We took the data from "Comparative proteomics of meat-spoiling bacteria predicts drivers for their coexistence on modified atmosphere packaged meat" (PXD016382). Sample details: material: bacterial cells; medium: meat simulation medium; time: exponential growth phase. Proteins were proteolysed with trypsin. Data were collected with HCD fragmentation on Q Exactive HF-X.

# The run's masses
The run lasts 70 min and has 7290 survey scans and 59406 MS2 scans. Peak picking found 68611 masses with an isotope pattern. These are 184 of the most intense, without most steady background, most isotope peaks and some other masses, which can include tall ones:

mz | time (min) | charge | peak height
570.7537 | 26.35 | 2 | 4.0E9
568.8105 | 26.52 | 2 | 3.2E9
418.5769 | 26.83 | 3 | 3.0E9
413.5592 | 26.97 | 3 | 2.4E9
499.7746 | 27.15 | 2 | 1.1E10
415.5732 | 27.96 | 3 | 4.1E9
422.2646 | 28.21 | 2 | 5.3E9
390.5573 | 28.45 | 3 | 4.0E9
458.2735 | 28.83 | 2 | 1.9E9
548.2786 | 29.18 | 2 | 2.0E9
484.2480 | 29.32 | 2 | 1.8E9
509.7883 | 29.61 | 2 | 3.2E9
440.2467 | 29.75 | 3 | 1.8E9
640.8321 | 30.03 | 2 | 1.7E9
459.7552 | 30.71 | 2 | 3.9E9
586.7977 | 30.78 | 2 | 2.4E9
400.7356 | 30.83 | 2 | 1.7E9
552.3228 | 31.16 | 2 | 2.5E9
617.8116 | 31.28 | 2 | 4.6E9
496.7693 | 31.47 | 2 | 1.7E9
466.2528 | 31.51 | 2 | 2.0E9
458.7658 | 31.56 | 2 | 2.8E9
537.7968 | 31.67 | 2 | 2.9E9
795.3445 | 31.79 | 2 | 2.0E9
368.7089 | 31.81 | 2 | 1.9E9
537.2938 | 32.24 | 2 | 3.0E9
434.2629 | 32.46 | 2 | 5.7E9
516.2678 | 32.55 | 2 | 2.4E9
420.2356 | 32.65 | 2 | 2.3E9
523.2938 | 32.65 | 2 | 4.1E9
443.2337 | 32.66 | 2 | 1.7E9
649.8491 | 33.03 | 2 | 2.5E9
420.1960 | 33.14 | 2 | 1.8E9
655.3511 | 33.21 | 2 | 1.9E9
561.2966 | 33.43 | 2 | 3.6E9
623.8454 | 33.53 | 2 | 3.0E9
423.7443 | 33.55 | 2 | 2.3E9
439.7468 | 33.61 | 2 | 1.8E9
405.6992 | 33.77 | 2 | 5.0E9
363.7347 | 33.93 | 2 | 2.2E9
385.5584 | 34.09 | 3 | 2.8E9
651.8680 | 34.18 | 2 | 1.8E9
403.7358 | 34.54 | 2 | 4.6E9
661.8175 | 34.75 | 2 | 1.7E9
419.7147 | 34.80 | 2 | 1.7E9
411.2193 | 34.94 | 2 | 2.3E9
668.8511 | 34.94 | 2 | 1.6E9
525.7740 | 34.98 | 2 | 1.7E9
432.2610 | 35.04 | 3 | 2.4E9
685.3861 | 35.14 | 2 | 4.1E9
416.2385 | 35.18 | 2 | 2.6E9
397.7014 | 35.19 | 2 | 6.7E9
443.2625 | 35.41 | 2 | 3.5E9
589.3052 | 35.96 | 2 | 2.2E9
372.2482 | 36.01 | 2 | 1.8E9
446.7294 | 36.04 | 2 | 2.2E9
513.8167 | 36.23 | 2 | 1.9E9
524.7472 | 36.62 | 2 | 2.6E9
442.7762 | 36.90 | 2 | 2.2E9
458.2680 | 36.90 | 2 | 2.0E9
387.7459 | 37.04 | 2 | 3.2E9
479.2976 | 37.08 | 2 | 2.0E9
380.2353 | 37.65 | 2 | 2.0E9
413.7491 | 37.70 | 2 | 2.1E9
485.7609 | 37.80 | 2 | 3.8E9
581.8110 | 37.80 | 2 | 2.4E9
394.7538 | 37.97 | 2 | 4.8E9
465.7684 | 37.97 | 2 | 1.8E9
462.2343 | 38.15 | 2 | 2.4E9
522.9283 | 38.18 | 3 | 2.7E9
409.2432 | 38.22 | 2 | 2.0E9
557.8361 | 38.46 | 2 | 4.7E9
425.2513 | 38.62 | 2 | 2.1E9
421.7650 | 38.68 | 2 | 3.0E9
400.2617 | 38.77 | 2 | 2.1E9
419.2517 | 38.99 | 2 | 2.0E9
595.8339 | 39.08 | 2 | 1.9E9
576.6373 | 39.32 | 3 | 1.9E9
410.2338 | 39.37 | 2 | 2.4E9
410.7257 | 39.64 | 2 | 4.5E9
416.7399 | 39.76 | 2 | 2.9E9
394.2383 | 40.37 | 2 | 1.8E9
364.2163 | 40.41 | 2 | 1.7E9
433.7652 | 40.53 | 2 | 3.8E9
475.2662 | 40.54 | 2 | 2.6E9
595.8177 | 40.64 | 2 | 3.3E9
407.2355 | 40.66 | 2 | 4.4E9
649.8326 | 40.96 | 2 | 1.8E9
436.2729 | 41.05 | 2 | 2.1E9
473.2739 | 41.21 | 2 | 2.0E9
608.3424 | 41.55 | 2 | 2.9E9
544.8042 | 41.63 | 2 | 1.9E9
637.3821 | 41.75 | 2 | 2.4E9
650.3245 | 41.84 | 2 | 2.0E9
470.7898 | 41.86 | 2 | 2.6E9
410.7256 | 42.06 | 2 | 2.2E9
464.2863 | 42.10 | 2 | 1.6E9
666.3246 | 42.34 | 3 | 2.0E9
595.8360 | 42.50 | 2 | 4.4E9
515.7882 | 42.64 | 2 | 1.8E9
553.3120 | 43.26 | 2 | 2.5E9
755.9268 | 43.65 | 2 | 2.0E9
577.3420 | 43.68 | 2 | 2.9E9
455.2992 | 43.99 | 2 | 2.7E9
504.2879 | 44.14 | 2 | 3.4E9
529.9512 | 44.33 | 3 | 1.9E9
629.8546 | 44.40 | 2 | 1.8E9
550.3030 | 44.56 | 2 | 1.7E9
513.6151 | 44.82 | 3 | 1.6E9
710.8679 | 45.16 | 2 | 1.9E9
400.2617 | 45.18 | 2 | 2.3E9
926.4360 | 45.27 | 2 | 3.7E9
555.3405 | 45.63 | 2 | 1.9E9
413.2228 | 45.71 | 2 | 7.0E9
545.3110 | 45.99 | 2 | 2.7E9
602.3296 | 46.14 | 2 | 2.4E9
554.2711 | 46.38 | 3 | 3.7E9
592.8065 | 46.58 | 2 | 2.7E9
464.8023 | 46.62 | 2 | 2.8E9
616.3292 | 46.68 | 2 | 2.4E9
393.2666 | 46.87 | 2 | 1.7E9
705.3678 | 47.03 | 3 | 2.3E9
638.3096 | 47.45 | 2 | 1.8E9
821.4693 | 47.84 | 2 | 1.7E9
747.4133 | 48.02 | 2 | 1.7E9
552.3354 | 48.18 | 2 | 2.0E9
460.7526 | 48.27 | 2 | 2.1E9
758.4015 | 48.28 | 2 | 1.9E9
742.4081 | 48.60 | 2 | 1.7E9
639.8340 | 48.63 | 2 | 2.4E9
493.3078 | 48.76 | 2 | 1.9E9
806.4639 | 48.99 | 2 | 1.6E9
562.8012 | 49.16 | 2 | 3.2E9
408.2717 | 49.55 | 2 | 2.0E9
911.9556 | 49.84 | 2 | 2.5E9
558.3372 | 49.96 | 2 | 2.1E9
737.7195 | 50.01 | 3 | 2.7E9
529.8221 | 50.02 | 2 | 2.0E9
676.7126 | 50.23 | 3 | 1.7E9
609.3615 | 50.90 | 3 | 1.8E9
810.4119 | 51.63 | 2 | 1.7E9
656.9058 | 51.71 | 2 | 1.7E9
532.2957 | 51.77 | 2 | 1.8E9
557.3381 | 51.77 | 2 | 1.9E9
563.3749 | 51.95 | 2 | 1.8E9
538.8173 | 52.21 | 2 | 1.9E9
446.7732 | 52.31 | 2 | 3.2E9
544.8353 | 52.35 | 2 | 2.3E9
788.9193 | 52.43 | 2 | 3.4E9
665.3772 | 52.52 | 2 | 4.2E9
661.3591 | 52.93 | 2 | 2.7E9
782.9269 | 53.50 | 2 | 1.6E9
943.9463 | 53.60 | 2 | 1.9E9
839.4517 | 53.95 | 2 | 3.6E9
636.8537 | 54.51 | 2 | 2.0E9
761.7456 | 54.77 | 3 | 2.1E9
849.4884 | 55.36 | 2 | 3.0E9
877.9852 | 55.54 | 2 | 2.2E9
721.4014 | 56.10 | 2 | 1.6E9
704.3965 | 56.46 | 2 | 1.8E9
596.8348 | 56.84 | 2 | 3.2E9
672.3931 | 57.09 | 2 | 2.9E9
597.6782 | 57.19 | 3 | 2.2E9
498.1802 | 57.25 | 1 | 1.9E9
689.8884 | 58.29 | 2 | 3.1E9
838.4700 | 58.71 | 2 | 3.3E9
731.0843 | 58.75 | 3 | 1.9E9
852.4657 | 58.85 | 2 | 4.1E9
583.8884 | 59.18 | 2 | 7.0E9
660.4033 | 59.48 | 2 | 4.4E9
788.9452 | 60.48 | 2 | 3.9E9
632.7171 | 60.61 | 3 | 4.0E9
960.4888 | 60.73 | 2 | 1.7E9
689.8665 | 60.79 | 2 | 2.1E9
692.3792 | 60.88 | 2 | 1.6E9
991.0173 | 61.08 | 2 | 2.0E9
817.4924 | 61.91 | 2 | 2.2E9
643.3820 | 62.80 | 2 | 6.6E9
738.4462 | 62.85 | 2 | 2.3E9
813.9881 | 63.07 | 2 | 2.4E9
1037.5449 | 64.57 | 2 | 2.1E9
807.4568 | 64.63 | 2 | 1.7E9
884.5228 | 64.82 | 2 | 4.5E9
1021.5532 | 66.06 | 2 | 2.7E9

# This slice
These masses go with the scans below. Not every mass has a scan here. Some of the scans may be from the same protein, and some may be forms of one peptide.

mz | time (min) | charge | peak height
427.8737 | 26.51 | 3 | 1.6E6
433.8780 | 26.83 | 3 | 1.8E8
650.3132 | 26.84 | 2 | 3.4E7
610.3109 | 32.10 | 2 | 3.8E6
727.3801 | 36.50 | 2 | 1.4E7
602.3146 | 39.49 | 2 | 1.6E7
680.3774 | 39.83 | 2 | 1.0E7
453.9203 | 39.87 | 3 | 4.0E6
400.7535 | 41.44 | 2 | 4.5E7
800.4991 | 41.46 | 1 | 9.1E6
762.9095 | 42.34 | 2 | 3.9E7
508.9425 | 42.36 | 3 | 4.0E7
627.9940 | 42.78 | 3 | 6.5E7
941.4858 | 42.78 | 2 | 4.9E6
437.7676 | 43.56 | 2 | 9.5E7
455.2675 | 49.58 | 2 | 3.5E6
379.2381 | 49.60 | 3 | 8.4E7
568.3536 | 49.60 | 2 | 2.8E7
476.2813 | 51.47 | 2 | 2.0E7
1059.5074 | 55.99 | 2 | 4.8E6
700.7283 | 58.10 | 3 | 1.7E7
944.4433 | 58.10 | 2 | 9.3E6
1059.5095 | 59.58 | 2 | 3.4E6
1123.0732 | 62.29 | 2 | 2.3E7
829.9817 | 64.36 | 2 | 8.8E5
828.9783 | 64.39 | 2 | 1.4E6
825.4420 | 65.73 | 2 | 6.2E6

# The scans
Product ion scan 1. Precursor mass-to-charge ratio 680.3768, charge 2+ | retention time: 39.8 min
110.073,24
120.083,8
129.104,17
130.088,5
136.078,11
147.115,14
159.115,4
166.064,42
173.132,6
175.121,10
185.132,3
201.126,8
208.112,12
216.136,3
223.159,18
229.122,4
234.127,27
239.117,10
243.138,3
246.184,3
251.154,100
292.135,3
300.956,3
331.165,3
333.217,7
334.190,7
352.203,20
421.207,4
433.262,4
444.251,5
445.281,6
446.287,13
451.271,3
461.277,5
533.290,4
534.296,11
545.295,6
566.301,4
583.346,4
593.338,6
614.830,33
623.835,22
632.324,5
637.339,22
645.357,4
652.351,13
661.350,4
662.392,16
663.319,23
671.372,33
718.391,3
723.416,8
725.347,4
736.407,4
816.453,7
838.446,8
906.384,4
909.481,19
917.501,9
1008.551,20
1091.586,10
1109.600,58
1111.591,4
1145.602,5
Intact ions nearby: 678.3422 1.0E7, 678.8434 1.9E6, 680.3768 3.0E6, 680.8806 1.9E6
Best candidate: IHTVADVYQSVK - 0.99
Protein: Heme chaperone HemW (hemN, A0A1D2LDX4)
Annotation:
110.073  imm H
129.104  y1-H2O
130.088  y1-NH3
136.078  imm Y
147.115  y1
173.132  int. TV-CO
201.126  int. TV
223.159  a2
239.117  int. HT
246.184  y2
251.154  b2
292.135  int. YQ
333.217  y3
334.190  b3-H2O
352.203  b3
433.262  b4-H2O
444.251  y4-NH3
451.271  b4
461.277  y4
614.830  y11-H2O²⁺
623.835  y11²⁺
637.339  b6
671.372  precursor-H2O²⁺
718.391  b7-H2O
723.416  y6
736.407  b7
838.446  y7
909.481  y8
1008.551  y9
1091.586  y10-H2O
1109.600  y10
Probable second peptide in the scan: SKDITSIAPAMAR [z=2] - y1 175.121, b2 216.136, b3 331.165, y5 545.295, b8 816.453, y9 917.501

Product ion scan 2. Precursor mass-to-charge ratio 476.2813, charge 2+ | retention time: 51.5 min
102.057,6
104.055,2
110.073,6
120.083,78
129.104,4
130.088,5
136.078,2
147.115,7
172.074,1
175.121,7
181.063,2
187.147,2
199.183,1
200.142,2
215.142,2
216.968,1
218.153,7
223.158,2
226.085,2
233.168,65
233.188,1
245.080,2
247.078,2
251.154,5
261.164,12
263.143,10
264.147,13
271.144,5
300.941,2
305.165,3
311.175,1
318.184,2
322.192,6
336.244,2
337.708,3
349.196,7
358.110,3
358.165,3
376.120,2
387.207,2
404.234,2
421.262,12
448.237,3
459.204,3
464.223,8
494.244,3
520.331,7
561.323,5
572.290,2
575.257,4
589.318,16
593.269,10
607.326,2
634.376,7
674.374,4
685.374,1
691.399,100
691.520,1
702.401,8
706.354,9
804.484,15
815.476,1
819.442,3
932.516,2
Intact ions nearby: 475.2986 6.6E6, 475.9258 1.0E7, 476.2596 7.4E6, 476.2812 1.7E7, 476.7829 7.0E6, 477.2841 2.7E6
Best candidate: FLGNVVFR - 0.99
Protein: Heme chaperone HemW (hemN, A0A1D2LDX4)
Annotation:
120.083  imm F
172.074  int. GN
175.121  y1
233.168  a2
261.164  b2
271.144  int. GNV
305.165  y2-NH3
318.184  b3
322.192  y2
404.234  y3-NH3
421.262  y3
520.331  y4
634.376  y5
674.374  y6-NH3
691.399  y6
804.484  y7
Probable second peptide in the scan: ENIHIILEDMAK [z=3] - y1 147.115, y2 218.153, y3 349.196, y4 464.223, b4 494.244, y5 593.269, b5 607.326, y6 706.354, y7 819.442

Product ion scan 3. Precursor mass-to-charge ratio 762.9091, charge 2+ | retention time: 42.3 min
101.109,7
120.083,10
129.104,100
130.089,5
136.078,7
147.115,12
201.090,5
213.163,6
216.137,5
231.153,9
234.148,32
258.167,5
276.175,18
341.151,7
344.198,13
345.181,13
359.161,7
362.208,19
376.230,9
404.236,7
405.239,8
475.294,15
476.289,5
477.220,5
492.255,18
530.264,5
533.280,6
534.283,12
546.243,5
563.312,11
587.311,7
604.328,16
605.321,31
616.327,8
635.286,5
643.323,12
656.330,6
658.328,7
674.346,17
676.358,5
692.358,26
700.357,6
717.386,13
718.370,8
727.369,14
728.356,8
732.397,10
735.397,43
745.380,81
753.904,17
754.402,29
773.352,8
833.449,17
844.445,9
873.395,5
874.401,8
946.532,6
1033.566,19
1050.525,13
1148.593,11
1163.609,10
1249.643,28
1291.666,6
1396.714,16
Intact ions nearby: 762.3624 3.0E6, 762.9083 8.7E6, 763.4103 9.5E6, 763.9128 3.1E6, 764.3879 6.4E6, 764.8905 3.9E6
Best candidate: KFTDSLTQEIQSK - 0.99
Protein: HPr kinase/phosphorylase (hprK, A0A1D2K0T4)
Annotation:
101.109  a1
120.083  imm F
129.104  y1-H2O
130.089  y1-NH3
147.115  y1
216.137  y2-H2O
234.148  y2
276.175  b2
341.151  int. TQE-H2O
344.198  y3-H2O
345.181  y3-NH3
359.161  int. TQE
362.208  y3
475.294  y4
492.255  b4
587.311  y5-NH3
732.397  y6
753.904  precursor-H2O²⁺
754.402  precursor-NH3²⁺
833.449  y7
946.532  y8
1033.566  y9
1050.525  b9
1148.593  y10
1163.609  b10
1249.643  y11
1291.666  b11
1396.714  y12

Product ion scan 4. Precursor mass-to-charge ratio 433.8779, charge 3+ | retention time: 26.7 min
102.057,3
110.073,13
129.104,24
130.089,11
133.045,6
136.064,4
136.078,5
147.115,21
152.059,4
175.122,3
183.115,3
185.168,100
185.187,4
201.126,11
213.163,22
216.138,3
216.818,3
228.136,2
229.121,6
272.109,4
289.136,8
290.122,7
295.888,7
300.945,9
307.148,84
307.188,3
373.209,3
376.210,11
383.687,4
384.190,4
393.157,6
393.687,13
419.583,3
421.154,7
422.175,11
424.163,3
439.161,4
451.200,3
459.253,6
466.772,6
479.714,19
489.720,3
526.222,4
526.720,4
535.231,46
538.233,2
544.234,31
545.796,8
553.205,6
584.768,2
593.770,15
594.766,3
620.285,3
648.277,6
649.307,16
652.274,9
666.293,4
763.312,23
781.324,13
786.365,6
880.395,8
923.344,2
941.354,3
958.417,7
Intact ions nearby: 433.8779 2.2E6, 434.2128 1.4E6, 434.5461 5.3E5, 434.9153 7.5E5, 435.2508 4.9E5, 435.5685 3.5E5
Best candidate: LVEGDHNIDC[+57.0215]K - 0.99
Protein: Alkylphosphonate uptake protein in phosphonate metabolism (phnA, A0A1D2KFW7)
Annotation:
102.057  imm E
110.073  imm H
129.104  y1-H2O
130.089  y1-NH3
133.045  imm C(cam)
147.115  y1
185.168  a2
201.126  int. VE-CO
213.163  b2
228.136  int. NI
229.121  int. VE
289.136  y2-H2O
290.122  y2-NH3
307.148  y2
393.687  y6²⁺
422.175  y3
424.163  int. GDHN
439.161  int. EGDH
451.200  y7²⁺
479.714  y8²⁺
535.231  y9-H2O²⁺
544.234  y9²⁺
584.768  y10-H2O²⁺
593.770  y10²⁺
649.307  y5
786.365  y6
958.417  y8

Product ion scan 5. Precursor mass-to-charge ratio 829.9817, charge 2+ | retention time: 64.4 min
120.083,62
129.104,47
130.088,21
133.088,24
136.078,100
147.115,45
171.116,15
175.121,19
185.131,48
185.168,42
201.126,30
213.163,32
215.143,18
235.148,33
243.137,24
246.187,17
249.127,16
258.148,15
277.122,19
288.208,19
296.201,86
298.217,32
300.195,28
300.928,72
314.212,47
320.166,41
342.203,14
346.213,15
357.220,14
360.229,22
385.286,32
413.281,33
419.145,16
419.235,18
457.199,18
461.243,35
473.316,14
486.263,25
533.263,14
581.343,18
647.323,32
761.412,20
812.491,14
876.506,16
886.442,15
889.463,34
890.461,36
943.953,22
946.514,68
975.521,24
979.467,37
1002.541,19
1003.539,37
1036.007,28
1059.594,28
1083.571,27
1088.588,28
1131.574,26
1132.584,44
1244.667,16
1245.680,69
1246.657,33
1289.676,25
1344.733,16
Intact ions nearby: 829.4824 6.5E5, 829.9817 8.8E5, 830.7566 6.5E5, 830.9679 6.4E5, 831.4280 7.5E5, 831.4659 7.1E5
Best candidate: ISLVIELELWDAQK selected as M+2 - 0.99
Protein: HPr kinase/phosphorylase (hprK, A0A1D2K0T4)
Annotation:
129.104  y1-H2O
130.088  y1-NH3
147.115  y1
201.126  b2
258.148  y2-NH3
296.201  b3-H2O
300.195  int. SLV
314.212  b3
346.213  y3
385.286  a4
413.281  b4
461.243  y4
647.323  y5
1002.541  y8
1003.539  y8 isotope
1131.574  y9
1132.584  y9 isotope
1244.667  y10
1245.680  y10 isotope

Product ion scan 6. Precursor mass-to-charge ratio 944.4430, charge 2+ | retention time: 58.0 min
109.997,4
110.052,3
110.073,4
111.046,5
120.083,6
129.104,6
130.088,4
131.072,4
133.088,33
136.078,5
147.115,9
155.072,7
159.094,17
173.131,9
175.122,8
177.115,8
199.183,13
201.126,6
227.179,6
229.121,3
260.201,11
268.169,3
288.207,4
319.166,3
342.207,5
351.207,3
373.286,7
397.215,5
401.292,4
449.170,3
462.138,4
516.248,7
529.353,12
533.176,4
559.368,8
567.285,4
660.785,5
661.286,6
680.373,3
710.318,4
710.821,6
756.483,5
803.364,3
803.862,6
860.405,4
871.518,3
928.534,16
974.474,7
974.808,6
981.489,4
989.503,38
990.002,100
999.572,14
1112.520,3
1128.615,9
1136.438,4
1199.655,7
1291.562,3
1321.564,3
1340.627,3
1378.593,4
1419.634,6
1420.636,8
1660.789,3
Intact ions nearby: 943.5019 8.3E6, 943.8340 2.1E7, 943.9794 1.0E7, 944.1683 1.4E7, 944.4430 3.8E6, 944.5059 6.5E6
Best candidate: PGLELSGFMNYYPEDR - 0.70
Protein: HPr kinase/phosphorylase (hprK, A0A1D2K0T4), if the peptide is right
Annotation:
120.083  imm F
136.078  imm Y
175.122  y1
268.169  b3
397.215  b4
516.248  y4
1291.562  y10
1378.593  y11

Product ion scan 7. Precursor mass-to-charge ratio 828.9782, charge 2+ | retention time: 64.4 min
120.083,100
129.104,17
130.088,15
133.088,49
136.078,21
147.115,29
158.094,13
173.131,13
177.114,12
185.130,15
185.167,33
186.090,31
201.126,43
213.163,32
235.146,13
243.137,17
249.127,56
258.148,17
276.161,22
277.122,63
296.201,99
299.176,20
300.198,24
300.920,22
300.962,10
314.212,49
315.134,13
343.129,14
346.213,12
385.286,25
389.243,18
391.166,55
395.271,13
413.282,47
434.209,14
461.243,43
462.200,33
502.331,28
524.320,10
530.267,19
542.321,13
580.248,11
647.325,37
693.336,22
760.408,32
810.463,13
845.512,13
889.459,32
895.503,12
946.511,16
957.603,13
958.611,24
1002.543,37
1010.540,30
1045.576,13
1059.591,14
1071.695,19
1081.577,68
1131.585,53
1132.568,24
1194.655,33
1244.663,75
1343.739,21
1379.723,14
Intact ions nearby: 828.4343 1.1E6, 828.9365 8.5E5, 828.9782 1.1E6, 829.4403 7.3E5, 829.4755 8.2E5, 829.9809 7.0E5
Best candidate: ISLVIELELWDAQK - 0.99
Protein: HPr kinase/phosphorylase (hprK, A0A1D2K0T4)
Annotation:
129.104  y1-H2O
130.088  y1-NH3
147.115  y1
173.131  a2
201.126  b2
258.148  y2-NH3
296.201  b3-H2O
300.198  int. SLV
314.212  b3
315.134  int. DAQ
346.213  y3
385.286  a4
395.271  b4-H2O
413.282  b4
461.243  y4
647.325  y5
760.408  y6
889.459  y7
1002.543  y8
1131.585  y9
1244.663  y10
1343.739  y11
Probable second peptide in the scan: FENALADMYVLIEK [z=2] - y2 276.161, b2 277.122, y3 389.243, b3 391.166, y4 502.331, y7 895.503, y8 1010.540, y9 1081.577, y10 1194.655

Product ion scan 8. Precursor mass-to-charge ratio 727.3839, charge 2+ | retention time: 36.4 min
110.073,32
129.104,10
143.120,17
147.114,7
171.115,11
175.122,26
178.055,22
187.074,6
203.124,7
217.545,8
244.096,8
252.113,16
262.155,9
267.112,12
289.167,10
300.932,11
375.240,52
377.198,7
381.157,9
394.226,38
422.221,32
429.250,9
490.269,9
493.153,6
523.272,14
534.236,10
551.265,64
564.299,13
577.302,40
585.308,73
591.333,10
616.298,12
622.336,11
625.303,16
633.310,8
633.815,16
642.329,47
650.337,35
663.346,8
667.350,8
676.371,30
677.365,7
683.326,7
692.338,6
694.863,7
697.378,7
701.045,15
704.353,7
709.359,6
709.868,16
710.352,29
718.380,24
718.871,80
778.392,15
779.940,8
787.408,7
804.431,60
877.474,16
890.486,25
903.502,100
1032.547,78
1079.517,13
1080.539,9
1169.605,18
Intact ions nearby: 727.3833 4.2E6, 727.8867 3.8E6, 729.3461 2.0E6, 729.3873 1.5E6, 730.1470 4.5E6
Best candidate: GLNHEVQVSDLSR - 0.99
Protein: HPr kinase/phosphorylase (hprK, A0A1D2K0T4)
Annotation:
110.073  imm H
143.120  a2
171.115  b2
175.122  y1
252.113  int. NH
262.155  y2
267.112  int. HE
375.240  y3
381.157  int. NHE
394.226  a4
422.221  b4
490.269  y4
523.272  a5
534.236  b5-NH3
551.265  b5
577.302  y5
585.308  y10²⁺
622.336  a6
633.310  b6-NH3
633.815  y11-NH3²⁺
642.329  y11²⁺
650.337  b6
676.371  y6
718.380  precursor-H2O²⁺
718.871  precursor-NH3²⁺
778.392  b7
787.408  y7-NH3
804.431  y7
903.502  y8
1032.547  y9
1079.517  b10
1169.605  y10

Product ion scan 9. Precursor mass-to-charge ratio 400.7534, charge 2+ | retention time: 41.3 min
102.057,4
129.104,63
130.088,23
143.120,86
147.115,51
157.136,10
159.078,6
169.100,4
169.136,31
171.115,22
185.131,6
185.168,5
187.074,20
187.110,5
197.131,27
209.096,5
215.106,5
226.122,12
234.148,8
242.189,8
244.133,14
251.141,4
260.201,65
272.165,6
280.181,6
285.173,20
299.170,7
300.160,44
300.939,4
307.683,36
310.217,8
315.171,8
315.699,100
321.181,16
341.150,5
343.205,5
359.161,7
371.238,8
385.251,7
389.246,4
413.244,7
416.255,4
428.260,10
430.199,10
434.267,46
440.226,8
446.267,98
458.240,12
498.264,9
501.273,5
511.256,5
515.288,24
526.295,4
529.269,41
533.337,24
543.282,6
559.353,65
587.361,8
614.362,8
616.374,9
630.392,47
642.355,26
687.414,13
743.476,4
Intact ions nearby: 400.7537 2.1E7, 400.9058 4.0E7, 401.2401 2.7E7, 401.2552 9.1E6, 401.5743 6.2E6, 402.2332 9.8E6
Best candidate: GIPVLSSK - 0.99
Protein: HPr kinase/phosphorylase (hprK, A0A1D2K0T4)
Annotation:
129.104  y1-H2O
130.088  y1-NH3
143.120  a2
147.115  y1
171.115  b2
234.148  y2
310.217  int. IPV
315.699  y6²⁺
321.181  y3
416.255  y4-H2O
434.267  y4
533.337  y5
630.392  y6
743.476  y7
Probable second peptide in the scan: VDKDAIIGEIK [z=3] - b2 215.106, y2 260.201, b3 343.205, y3 389.246, y4 446.267, b5 529.269, y5 559.353, b6 642.355

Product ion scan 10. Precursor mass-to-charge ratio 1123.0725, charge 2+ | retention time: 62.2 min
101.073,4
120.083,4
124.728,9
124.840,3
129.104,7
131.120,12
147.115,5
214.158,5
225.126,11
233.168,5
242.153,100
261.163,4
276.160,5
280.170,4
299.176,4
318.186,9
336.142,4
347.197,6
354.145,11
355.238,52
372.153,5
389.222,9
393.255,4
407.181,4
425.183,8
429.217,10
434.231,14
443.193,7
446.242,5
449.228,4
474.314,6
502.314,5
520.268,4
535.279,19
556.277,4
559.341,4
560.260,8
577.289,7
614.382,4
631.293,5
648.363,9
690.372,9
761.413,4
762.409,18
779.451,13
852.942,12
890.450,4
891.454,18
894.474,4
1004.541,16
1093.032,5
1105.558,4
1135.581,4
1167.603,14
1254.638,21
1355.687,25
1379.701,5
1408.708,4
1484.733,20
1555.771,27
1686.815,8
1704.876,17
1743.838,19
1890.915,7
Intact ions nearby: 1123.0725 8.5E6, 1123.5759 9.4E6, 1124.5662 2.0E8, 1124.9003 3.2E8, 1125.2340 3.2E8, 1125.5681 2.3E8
Best candidate: IQLFGMAETSYLENLTSAEK - 0.99
Protein: HPr kinase/phosphorylase (hprK, A0A1D2K0T4)
Annotation:
101.073  imm Q
120.083  imm F
129.104  y1-H2O
147.115  y1
214.158  a2
225.126  b2-NH3
233.168  int. LF-CO
242.153  b2
261.163  int. LF
276.160  y2
318.186  int. LFG
336.142  int. FGM
347.197  y3
355.238  b3
389.222  int. QLF
407.181  int. FGMA
434.231  y4
446.242  int. QLFG
449.228  int. LFGM
474.314  a4
502.314  b4
535.279  y5
648.363  y6
690.372  b6
761.413  b7
762.409  y7
890.450  b8
891.454  y8
1004.541  y9
1167.603  y10
1254.638  y11
1355.687  y12
1484.733  y13
1555.771  y14
1686.815  y15
1743.838  y16
1890.915  y17

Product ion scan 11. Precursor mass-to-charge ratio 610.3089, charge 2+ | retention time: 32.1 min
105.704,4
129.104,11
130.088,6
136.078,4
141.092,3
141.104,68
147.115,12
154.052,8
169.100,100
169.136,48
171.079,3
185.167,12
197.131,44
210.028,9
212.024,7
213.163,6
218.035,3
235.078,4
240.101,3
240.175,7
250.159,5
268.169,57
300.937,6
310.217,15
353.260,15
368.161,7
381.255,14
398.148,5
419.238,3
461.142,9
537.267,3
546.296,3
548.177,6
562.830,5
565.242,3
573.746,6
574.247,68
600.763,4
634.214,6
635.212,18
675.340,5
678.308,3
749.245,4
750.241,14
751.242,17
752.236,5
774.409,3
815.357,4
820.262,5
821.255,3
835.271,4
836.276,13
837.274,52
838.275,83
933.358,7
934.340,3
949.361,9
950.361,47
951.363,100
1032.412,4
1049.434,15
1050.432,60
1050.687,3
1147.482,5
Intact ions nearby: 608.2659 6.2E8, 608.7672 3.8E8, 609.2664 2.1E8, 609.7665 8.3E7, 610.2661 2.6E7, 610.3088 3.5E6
Best candidate: GLM[+15.9949]QVEGDQVK - 0.90
Protein: Heme chaperone HemW (hemN, A0A1D2LDX4)
Annotation:
130.088  y1-NH3
147.115  y1
546.296  y5
675.340  y6
774.409  y7

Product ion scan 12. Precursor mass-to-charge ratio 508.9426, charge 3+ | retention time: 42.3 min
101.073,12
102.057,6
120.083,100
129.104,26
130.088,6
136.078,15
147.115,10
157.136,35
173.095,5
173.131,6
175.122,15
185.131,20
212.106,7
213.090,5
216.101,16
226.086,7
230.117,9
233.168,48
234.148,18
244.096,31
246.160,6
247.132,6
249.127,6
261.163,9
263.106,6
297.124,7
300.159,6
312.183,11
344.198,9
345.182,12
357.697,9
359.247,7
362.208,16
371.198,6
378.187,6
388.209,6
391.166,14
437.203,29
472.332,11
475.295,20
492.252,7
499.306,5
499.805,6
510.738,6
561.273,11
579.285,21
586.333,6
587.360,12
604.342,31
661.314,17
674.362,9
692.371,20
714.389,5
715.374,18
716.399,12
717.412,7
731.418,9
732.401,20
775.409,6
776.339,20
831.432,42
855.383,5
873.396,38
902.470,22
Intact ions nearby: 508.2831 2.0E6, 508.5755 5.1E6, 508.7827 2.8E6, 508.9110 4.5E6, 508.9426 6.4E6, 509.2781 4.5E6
Same neutral mass as scan 3, at another charge and at about the same time. Recurring here: that scan's b4, y1, y2, y3, y4 and y6.
Best candidate: KFTDSLTQEIQSK - 0.99
Protein: HPr kinase/phosphorylase (hprK, A0A1D2K0T4)
Annotation:
101.073  imm Q
102.057  imm E
120.083  imm F
129.104  y1-H2O
130.088  y1-NH3
147.115  y1
173.095  y3-NH3²⁺
234.148  y2
344.198  y3-H2O
345.182  y3-NH3
357.697  y6-H2O²⁺
362.208  y3
371.198  int. QEI
388.209  b7-H2O²⁺
475.295  y4
492.252  b4
561.273  b5-H2O
579.285  b5
586.333  y5-H2O
604.342  y5
674.362  b6-H2O
692.371  b6
714.389  y6-H2O
715.374  y6-NH3
732.401  y6
775.409  b7-H2O
Probable second peptide in the scan: LADEDILAR [z=2] - y1 175.122, b2 185.131, y2 246.160, b3 300.159, y3 359.247, y4 472.332, y5 587.360, y7 831.432, y8 902.470

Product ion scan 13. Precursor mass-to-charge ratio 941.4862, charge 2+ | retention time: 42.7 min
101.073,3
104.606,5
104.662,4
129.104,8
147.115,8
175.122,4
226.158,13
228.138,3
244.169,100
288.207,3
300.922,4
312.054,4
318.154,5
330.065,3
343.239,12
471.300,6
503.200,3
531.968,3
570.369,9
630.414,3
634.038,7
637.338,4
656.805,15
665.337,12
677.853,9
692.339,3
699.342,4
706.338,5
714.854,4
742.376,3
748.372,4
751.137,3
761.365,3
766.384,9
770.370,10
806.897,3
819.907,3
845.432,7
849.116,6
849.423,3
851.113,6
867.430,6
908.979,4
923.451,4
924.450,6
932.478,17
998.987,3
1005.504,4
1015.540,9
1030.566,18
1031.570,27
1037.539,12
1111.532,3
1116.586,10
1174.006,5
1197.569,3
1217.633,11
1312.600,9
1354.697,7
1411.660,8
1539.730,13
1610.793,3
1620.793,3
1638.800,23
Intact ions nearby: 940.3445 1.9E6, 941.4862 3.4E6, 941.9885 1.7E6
Best candidate: VGLEEHTTGIC[+57.0215]DVQVPK - 0.99
Protein: HPr kinase/phosphorylase (hprK, A0A1D2K0T4)
Annotation:
101.073  imm Q
129.104  a2
147.115  y1
226.158  y2-H2O
228.138  int. VQ
244.169  y2
343.239  y3
471.300  y4
503.200  int. C[+57.0215]DVQ
570.369  y5
637.338  a6
656.805  b12²⁺
665.337  b6
677.853  y12²⁺
706.338  b13²⁺
742.376  y13²⁺
748.372  b7-H2O
761.365  b14-H2O²⁺
766.384  b7
770.370  b14²⁺
806.897  y14²⁺
819.907  b15²⁺
845.432  y7
849.423  b8-H2O
867.430  b8
924.450  b9
932.478  precursor-H2O²⁺
1015.540  y9
1037.539  b10
1116.586  y10
1197.569  b11
1217.633  y11
1312.600  b12
1354.697  y12
1411.660  b13
1539.730  b14
1620.793  b15-H2O
1638.800  b15

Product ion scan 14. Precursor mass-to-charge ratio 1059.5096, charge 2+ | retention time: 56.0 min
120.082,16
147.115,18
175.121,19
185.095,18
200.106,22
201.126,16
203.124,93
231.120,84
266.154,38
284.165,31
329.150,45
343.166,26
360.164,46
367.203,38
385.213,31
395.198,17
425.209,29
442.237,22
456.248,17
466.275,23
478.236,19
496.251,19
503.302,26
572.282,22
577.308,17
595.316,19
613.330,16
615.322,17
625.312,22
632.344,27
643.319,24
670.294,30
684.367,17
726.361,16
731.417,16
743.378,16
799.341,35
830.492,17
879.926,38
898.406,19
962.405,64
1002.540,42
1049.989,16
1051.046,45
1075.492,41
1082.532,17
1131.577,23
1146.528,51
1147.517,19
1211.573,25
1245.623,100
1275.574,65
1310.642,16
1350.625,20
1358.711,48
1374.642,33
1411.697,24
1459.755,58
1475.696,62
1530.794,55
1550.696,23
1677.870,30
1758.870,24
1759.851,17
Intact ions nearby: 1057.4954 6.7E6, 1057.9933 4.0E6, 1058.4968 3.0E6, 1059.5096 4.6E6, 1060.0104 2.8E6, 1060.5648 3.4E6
Best candidate: MVEPSVTVEALYENM[+15.9949]DFK - 0.99
Protein: HPr kinase/phosphorylase (hprK, A0A1D2K0T4)
Annotation:
120.082  imm F
147.115  y1
203.124  a2
231.120  b2
266.154  int. PSV-H2O
284.165  int. PSV
360.164  b3
385.213  int. PSVT
613.330  int. PSVTVE
615.322  a6
625.312  b6-H2O
643.319  b6
670.294  y5
726.361  b7-H2O
799.341  y6
879.926  y15²⁺
898.406  y7-CH4SO
962.405  y7
1075.492  y8
1082.532  y9-CH4SO
1146.528  y9
1211.573  y10-CH4SO
1275.574  y10
1310.642  y11-CH4SO
1374.642  y11
1411.697  y12-CH4SO
1475.696  y12
Probable second peptide in the scan: QAELFATINEGDVVEGTVAR [z=2] - y1 175.121, b2 200.106, b3 329.150, b4 442.237, y5 503.302, y6 632.344, y7 731.417, y10 1002.540, y11 1131.577, y12 1245.623, y13 1358.711, y14 1459.755, y15 1530.794, y16 1677.870

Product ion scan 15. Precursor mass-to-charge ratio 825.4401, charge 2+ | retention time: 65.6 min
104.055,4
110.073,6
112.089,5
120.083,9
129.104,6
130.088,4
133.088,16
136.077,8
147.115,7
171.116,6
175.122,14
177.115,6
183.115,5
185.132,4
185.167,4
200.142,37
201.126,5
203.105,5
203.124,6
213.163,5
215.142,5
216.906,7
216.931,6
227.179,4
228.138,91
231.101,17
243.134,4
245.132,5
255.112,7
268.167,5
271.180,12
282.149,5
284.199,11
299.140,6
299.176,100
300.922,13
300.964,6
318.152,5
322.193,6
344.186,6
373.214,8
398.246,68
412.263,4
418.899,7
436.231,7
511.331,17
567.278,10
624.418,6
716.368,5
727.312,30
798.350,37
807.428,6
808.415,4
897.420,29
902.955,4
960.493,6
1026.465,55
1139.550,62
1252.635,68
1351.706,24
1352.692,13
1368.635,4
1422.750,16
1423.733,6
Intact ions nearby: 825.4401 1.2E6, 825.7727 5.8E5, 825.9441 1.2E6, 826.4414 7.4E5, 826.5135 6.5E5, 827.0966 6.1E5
Best candidate: NLAVIIEVAC[+57.0215]MNFR - 0.99
Protein: HPr kinase/phosphorylase (hprK, A0A1D2K0T4)
Annotation:
104.055  imm M
112.089  imm R-NH3
120.083  imm F
171.116  int. AV
175.122  y1
185.132  int. LA
185.167  int. VI-CO
200.142  a2
213.163  int. VI
227.179  int. II
228.138  b2
271.180  a3
282.149  b3-NH3
284.199  int. LAV
299.176  b3
322.193  y2
398.246  b4
511.331  b5
567.278  y4
624.418  b6
727.312  y5
798.350  y6
897.420  y7
1026.465  y8
1139.550  y9
1252.635  y10
1351.706  y11
1422.750  y12

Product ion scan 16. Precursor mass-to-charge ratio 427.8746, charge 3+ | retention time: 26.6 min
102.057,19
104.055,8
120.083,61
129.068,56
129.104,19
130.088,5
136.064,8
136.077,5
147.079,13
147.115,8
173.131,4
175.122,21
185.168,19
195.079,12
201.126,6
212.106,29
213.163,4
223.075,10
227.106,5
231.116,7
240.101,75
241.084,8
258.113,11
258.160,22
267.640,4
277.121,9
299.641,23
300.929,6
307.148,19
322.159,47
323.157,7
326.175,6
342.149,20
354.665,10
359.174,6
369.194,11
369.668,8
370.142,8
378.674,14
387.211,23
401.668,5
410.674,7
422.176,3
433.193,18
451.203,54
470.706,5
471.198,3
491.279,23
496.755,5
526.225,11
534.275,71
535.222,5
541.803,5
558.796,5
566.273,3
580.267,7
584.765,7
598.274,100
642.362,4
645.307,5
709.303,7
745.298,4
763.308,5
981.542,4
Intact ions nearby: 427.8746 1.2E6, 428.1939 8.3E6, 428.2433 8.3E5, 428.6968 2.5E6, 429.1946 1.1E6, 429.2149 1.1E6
Best candidate: LVEGD[-18.0106]HNIDC[+57.0215]K - 0.30
Protein: Alkylphosphonate uptake protein in phosphonate metabolism (phnA, A0A1D2KFW7), if the peptide is right
Annotation:
102.057  imm E
129.104  y1-H2O
130.088  y1-NH3
147.115  y1
185.168  a2
213.163  b2
307.148  y2
422.176  y3
433.193  y7-H2O²⁺
470.706  y8²⁺
526.225  y9-H2O²⁺
584.765  y10²⁺

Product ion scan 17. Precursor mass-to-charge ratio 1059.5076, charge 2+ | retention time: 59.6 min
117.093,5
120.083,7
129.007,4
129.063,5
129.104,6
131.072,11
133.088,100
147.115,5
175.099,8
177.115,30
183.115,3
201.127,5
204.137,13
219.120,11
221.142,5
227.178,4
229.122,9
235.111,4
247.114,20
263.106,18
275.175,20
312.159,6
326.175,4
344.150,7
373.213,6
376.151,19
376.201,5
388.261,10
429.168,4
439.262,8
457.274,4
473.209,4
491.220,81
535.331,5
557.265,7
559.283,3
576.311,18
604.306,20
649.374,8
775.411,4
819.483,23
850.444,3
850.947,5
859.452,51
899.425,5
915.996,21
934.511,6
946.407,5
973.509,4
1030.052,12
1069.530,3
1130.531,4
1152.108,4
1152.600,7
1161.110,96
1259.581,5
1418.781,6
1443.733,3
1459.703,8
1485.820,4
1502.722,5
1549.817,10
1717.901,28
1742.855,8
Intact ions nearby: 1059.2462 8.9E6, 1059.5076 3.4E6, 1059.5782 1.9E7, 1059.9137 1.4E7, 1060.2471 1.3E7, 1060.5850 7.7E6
Best candidate: M[+15.9949]VEPSVTVEALYENMDFK - 0.90
Protein: HPr kinase/phosphorylase (hprK, A0A1D2K0T4)
Annotation:
120.083  imm F
129.104  y1-H2O
147.115  y1
183.115  b2-CH4SO
219.120  a2
247.114  b2
312.159  b3-CH4SO
473.209  b4
557.265  y9-NH3²⁺
946.407  y7
1130.531  y9
1259.581  y10
1459.703  y12
1742.855  y15

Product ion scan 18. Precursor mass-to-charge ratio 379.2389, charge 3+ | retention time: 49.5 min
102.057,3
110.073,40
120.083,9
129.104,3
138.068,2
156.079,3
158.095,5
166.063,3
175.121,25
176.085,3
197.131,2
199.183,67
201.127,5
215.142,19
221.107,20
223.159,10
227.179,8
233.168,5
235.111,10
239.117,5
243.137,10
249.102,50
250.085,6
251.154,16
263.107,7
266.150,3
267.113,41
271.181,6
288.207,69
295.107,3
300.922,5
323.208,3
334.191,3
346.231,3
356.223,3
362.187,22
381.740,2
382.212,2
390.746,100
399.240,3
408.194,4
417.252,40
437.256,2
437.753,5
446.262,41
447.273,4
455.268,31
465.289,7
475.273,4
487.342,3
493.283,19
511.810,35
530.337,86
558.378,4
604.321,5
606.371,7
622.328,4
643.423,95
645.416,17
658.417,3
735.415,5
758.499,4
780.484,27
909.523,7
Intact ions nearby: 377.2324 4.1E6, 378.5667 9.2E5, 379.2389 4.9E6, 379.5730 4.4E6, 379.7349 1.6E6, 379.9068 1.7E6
Best candidate: LIEHLLEIR - 0.99
Protein: HPr kinase/phosphorylase (hprK, A0A1D2K0T4)
Annotation:
102.057  imm E
110.073  imm H
158.095  y1-NH3
175.121  y1
199.183  a2
215.142  int. IE-CO
223.159  int. HL-CO
227.179  b2
239.117  int. EH-CO
243.137  int. IE
249.102  int. EH-H2O
251.154  int. HL
267.113  int. EH
271.181  y2-NH3
288.207  y2
356.223  b3
381.740  y6-H2O²⁺
390.746  y6²⁺
399.240  y3-H2O
417.252  y3
446.262  y7-H2O²⁺
455.268  y7²⁺
465.289  a4
475.273  b4-H2O
493.283  b4
511.810  y8²⁺
530.337  y4
606.371  b5
643.423  y5
780.484  y6
909.523  y7

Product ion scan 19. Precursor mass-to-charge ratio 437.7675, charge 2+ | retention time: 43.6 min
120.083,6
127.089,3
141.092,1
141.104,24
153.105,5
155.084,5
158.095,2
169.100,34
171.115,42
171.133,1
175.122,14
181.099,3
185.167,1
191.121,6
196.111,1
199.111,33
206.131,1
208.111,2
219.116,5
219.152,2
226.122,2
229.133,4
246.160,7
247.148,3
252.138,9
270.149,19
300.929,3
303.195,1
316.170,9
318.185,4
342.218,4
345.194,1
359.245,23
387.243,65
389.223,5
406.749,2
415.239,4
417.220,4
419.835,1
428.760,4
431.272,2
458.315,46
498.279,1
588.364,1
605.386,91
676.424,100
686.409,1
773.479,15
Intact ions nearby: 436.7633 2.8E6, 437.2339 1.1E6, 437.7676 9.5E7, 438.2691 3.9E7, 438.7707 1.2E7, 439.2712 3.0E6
Best candidate: TPAFVIAR - 0.99
Protein: HPr kinase/phosphorylase (hprK, A0A1D2K0T4)
Annotation:
120.083  imm F
141.104  int. PA-CO
158.095  y1-NH3
169.100  int. PA
171.115  a2
175.122  y1
181.099  b2-H2O
191.121  int. AF-CO
199.111  b2
219.116  int. AF
219.152  int. FV-CO
229.133  y2-NH3
246.160  y2
247.148  int. FV
252.138  b3-H2O
270.149  b3
303.195  y5²⁺
316.170  int. PAF
318.185  int. AFV
342.218  y3-NH3
359.245  y3
387.243  y7²⁺
389.223  a4
415.239  int. PAFV
417.220  b4
428.760  precursor-H2O²⁺
431.272  int. AFVI
458.315  y4
498.279  b5-H2O
588.364  y5-NH3
605.386  y5
676.424  y6
773.479  y7

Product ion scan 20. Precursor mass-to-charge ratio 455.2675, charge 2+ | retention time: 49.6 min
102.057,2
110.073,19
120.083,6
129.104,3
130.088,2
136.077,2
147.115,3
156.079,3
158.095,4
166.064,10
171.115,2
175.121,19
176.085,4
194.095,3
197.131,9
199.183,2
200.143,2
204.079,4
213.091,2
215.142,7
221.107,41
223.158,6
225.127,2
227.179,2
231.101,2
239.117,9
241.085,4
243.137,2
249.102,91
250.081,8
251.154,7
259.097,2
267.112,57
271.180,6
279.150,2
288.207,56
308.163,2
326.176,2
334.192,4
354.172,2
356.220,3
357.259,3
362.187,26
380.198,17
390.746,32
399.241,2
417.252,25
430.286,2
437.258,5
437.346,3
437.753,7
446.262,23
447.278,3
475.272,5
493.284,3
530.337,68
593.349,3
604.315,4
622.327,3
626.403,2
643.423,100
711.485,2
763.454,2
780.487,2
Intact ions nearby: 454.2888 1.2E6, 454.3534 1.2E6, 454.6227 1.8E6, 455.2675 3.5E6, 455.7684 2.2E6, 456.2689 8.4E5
Against scan 18, this peptide measures about 226.17 Da lighter. The two peak together, so the shorter may have broken off the longer in the ion source. The peaks in common include scan 18's y1, y2, y3, y4, y5, y6 and y6²⁺. Shifted by that mass: scan 18's b4 to 267.112 (b2 here), b5 to 380.198 (b3 here).
Best candidate: EHLLEIR - 0.99
Protein: HPr kinase/phosphorylase (hprK, A0A1D2K0T4)
Annotation:
102.057  a1
110.073  imm H
158.095  y1-NH3
175.121  y1
199.183  int. LL-CO
215.142  int. LE-CO
223.158  int. HL-CO
225.127  int. LE-H2O
227.179  int. LL
239.117  a2
243.137  int. LE
249.102  b2-H2O
251.154  int. HL
267.112  b2
271.180  y2-NH3
288.207  y2
356.220  int. LLE
362.187  b3-H2O
380.198  b3
390.746  y6²⁺
399.241  y3-H2O
417.252  y3
446.262  precursor-H2O²⁺
475.272  b4-H2O
493.284  b4
530.337  y4
604.315  b5-H2O
622.327  b5
643.423  y5
763.454  y6-NH3
780.487  y6

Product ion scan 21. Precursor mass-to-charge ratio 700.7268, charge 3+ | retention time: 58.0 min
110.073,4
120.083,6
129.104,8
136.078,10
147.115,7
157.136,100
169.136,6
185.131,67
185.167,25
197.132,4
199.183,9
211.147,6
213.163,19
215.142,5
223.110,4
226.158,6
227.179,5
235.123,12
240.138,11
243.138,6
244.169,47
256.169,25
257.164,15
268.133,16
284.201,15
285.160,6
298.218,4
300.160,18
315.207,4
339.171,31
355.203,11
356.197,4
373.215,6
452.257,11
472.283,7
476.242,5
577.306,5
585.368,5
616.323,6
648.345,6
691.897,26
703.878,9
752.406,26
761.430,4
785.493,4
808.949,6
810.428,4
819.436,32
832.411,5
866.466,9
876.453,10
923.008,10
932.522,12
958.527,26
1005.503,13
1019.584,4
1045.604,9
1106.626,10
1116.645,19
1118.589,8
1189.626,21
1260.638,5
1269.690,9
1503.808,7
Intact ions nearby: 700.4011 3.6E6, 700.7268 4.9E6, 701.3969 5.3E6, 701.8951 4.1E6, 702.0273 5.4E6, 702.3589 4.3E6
Best candidate: ALALDLPHYSAYSLIVEPK - 0.99
Protein: Heme chaperone HemW (hemN, A0A1D2LDX4)
Annotation:
110.073  imm H
129.104  y1-H2O
136.078  imm Y
147.115  y1
157.136  a2
185.131  b2
185.167  int. IV-CO
199.183  int. LI-CO
211.147  int. LP
213.163  int. IV
226.158  y2-H2O
227.179  int. LI
235.123  int. PH
244.169  y2
256.169  b3
298.218  int. LAL
300.160  int. ALD
355.203  y3-H2O
373.215  y3
472.283  y4
585.368  y5
703.878  y12²⁺
752.406  y13²⁺
785.493  y7
808.949  y14²⁺
866.466  y15²⁺
923.008  y16²⁺
958.527  y17²⁺
1019.584  y9
1106.626  y10
1269.690  y11
1503.808  y13

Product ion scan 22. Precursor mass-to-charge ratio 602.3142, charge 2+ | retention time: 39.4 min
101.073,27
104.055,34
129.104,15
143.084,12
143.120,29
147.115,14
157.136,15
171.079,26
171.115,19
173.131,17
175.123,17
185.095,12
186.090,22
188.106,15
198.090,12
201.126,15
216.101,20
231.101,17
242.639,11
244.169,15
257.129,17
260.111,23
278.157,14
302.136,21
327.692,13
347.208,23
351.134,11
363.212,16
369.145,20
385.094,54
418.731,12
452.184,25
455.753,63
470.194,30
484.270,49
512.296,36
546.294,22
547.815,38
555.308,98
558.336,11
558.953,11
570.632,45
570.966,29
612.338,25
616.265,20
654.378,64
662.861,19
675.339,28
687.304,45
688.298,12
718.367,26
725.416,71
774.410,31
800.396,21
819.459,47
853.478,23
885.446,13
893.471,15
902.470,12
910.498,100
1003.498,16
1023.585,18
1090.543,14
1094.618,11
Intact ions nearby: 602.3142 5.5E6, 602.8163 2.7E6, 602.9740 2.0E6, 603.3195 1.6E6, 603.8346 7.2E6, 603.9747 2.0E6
Relative to scan 11, the neutral mass is about 15.99 Da lighter. Shared peaks include scan 11's y1, y5, y6 and y7.
Best candidate: GLMQVEGDQVK - 0.90
Protein: Heme chaperone HemW (hemN, A0A1D2LDX4)
Annotation:
101.073  imm Q
104.055  imm M
129.104  y1-H2O
143.120  a2
147.115  y1
171.115  b2
546.294  y5
675.339  y6
774.410  y7
885.446  y8-NH3
902.470  y8

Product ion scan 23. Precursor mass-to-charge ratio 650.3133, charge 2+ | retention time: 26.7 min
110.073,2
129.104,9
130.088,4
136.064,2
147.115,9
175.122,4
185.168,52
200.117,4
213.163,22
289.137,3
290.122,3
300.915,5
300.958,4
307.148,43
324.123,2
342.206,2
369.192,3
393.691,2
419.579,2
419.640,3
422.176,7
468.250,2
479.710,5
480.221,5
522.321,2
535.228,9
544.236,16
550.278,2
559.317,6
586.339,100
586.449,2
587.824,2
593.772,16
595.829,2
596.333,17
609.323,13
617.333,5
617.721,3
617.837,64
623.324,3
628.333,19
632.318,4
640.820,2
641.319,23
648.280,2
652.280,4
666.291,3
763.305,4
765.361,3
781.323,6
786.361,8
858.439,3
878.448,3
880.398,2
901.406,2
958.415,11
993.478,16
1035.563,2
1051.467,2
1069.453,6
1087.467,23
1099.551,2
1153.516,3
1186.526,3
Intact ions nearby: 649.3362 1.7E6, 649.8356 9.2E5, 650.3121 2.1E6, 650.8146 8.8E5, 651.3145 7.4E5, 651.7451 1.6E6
The same neutral mass as scan 4, at another charge and at about the same time. The peaks in common include scan 4's y2, y3, y6, y6²⁺, y8, y8²⁺, y9²⁺ and y10²⁺.
Best candidate: LVEGDHNIDC[+57.0215]K - 0.99
Protein: Alkylphosphonate uptake protein in phosphonate metabolism (phnA, A0A1D2KFW7)
Annotation:
110.073  imm H
129.104  y1-H2O
130.088  y1-NH3
147.115  y1
185.168  a2
213.163  b2
289.137  y2-H2O
290.122  y2-NH3
307.148  y2
342.206  b3
393.691  y6²⁺
422.176  y3
479.710  y8²⁺
535.228  y9-H2O²⁺
544.236  y9²⁺
593.772  y10²⁺
765.361  b7
786.361  y6
878.448  b8
901.406  y7
958.415  y8
993.478  b9
1069.453  y9-H2O
1087.467  y9
1153.516  b10
1186.526  y10

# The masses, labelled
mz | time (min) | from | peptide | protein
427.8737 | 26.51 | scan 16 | LVEGD[-18.0106]HNIDC[+57.0215]K (only a guess) | phnA, if the peptide is right
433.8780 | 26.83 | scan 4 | LVEGDHNIDC[+57.0215]K | phnA
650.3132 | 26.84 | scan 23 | LVEGDHNIDC[+57.0215]K | phnA
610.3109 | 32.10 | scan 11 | GLM[+15.9949]QVEGDQVK | hemN
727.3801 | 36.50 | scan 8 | GLNHEVQVSDLSR | hprK
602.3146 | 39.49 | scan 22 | GLMQVEGDQVK | hemN
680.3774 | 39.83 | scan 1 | IHTVADVYQSVK | hemN
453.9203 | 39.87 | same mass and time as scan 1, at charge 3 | IHTVADVYQSVK | hemN
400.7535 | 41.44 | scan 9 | GIPVLSSK | hprK
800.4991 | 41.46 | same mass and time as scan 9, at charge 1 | GIPVLSSK | hprK
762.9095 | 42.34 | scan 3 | KFTDSLTQEIQSK | hprK
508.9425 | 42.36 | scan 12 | KFTDSLTQEIQSK | hprK
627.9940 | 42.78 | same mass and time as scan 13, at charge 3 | VGLEEHTTGIC[+57.0215]DVQVPK | hprK
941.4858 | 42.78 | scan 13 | VGLEEHTTGIC[+57.0215]DVQVPK | hprK
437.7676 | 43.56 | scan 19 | TPAFVIAR | hprK
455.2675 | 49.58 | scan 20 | EHLLEIR | hprK
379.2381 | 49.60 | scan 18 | LIEHLLEIR | hprK
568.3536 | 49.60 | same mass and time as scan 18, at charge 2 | LIEHLLEIR | hprK
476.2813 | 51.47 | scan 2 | FLGNVVFR | hemN
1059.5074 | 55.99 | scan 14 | MVEPSVTVEALYENM[+15.9949]DFK | hprK
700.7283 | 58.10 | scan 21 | ALALDLPHYSAYSLIVEPK | hemN
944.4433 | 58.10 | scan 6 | PGLELSGFMNYYPEDR (uncertain) | hprK, if the peptide is right
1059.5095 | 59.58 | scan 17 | M[+15.9949]VEPSVTVEALYENMDFK | hprK
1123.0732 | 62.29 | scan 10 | IQLFGMAETSYLENLTSAEK | hprK
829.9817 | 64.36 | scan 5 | ISLVIELELWDAQK selected as M+2 | hprK
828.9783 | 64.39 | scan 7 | ISLVIELELWDAQK | hprK
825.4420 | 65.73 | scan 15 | NLAVIIEVAC[+57.0215]MNFR | hprK

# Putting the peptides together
- Scans 1, 2, 11, 21 and 22: 4 peptides of Heme chaperone HemW (hemN, A0A1D2LDX4). These scans cover residues 134-145, 178-196, 349-359 and 366-373 of its 379 residues.
- Scans 3, 5, 7, 8, 9, 10, 12, 13, 14, 15, 17, 18, 19 and 20: 11 peptides of HPr kinase/phosphorylase (hprK, A0A1D2K0T4). These scans cover residues 1-18, 25-37, 54-73, 85-92, 108-115, 198-206, 228-241, 246-262, 272-285 and 296-308 of its 312 residues. Scan 6 may belong here too.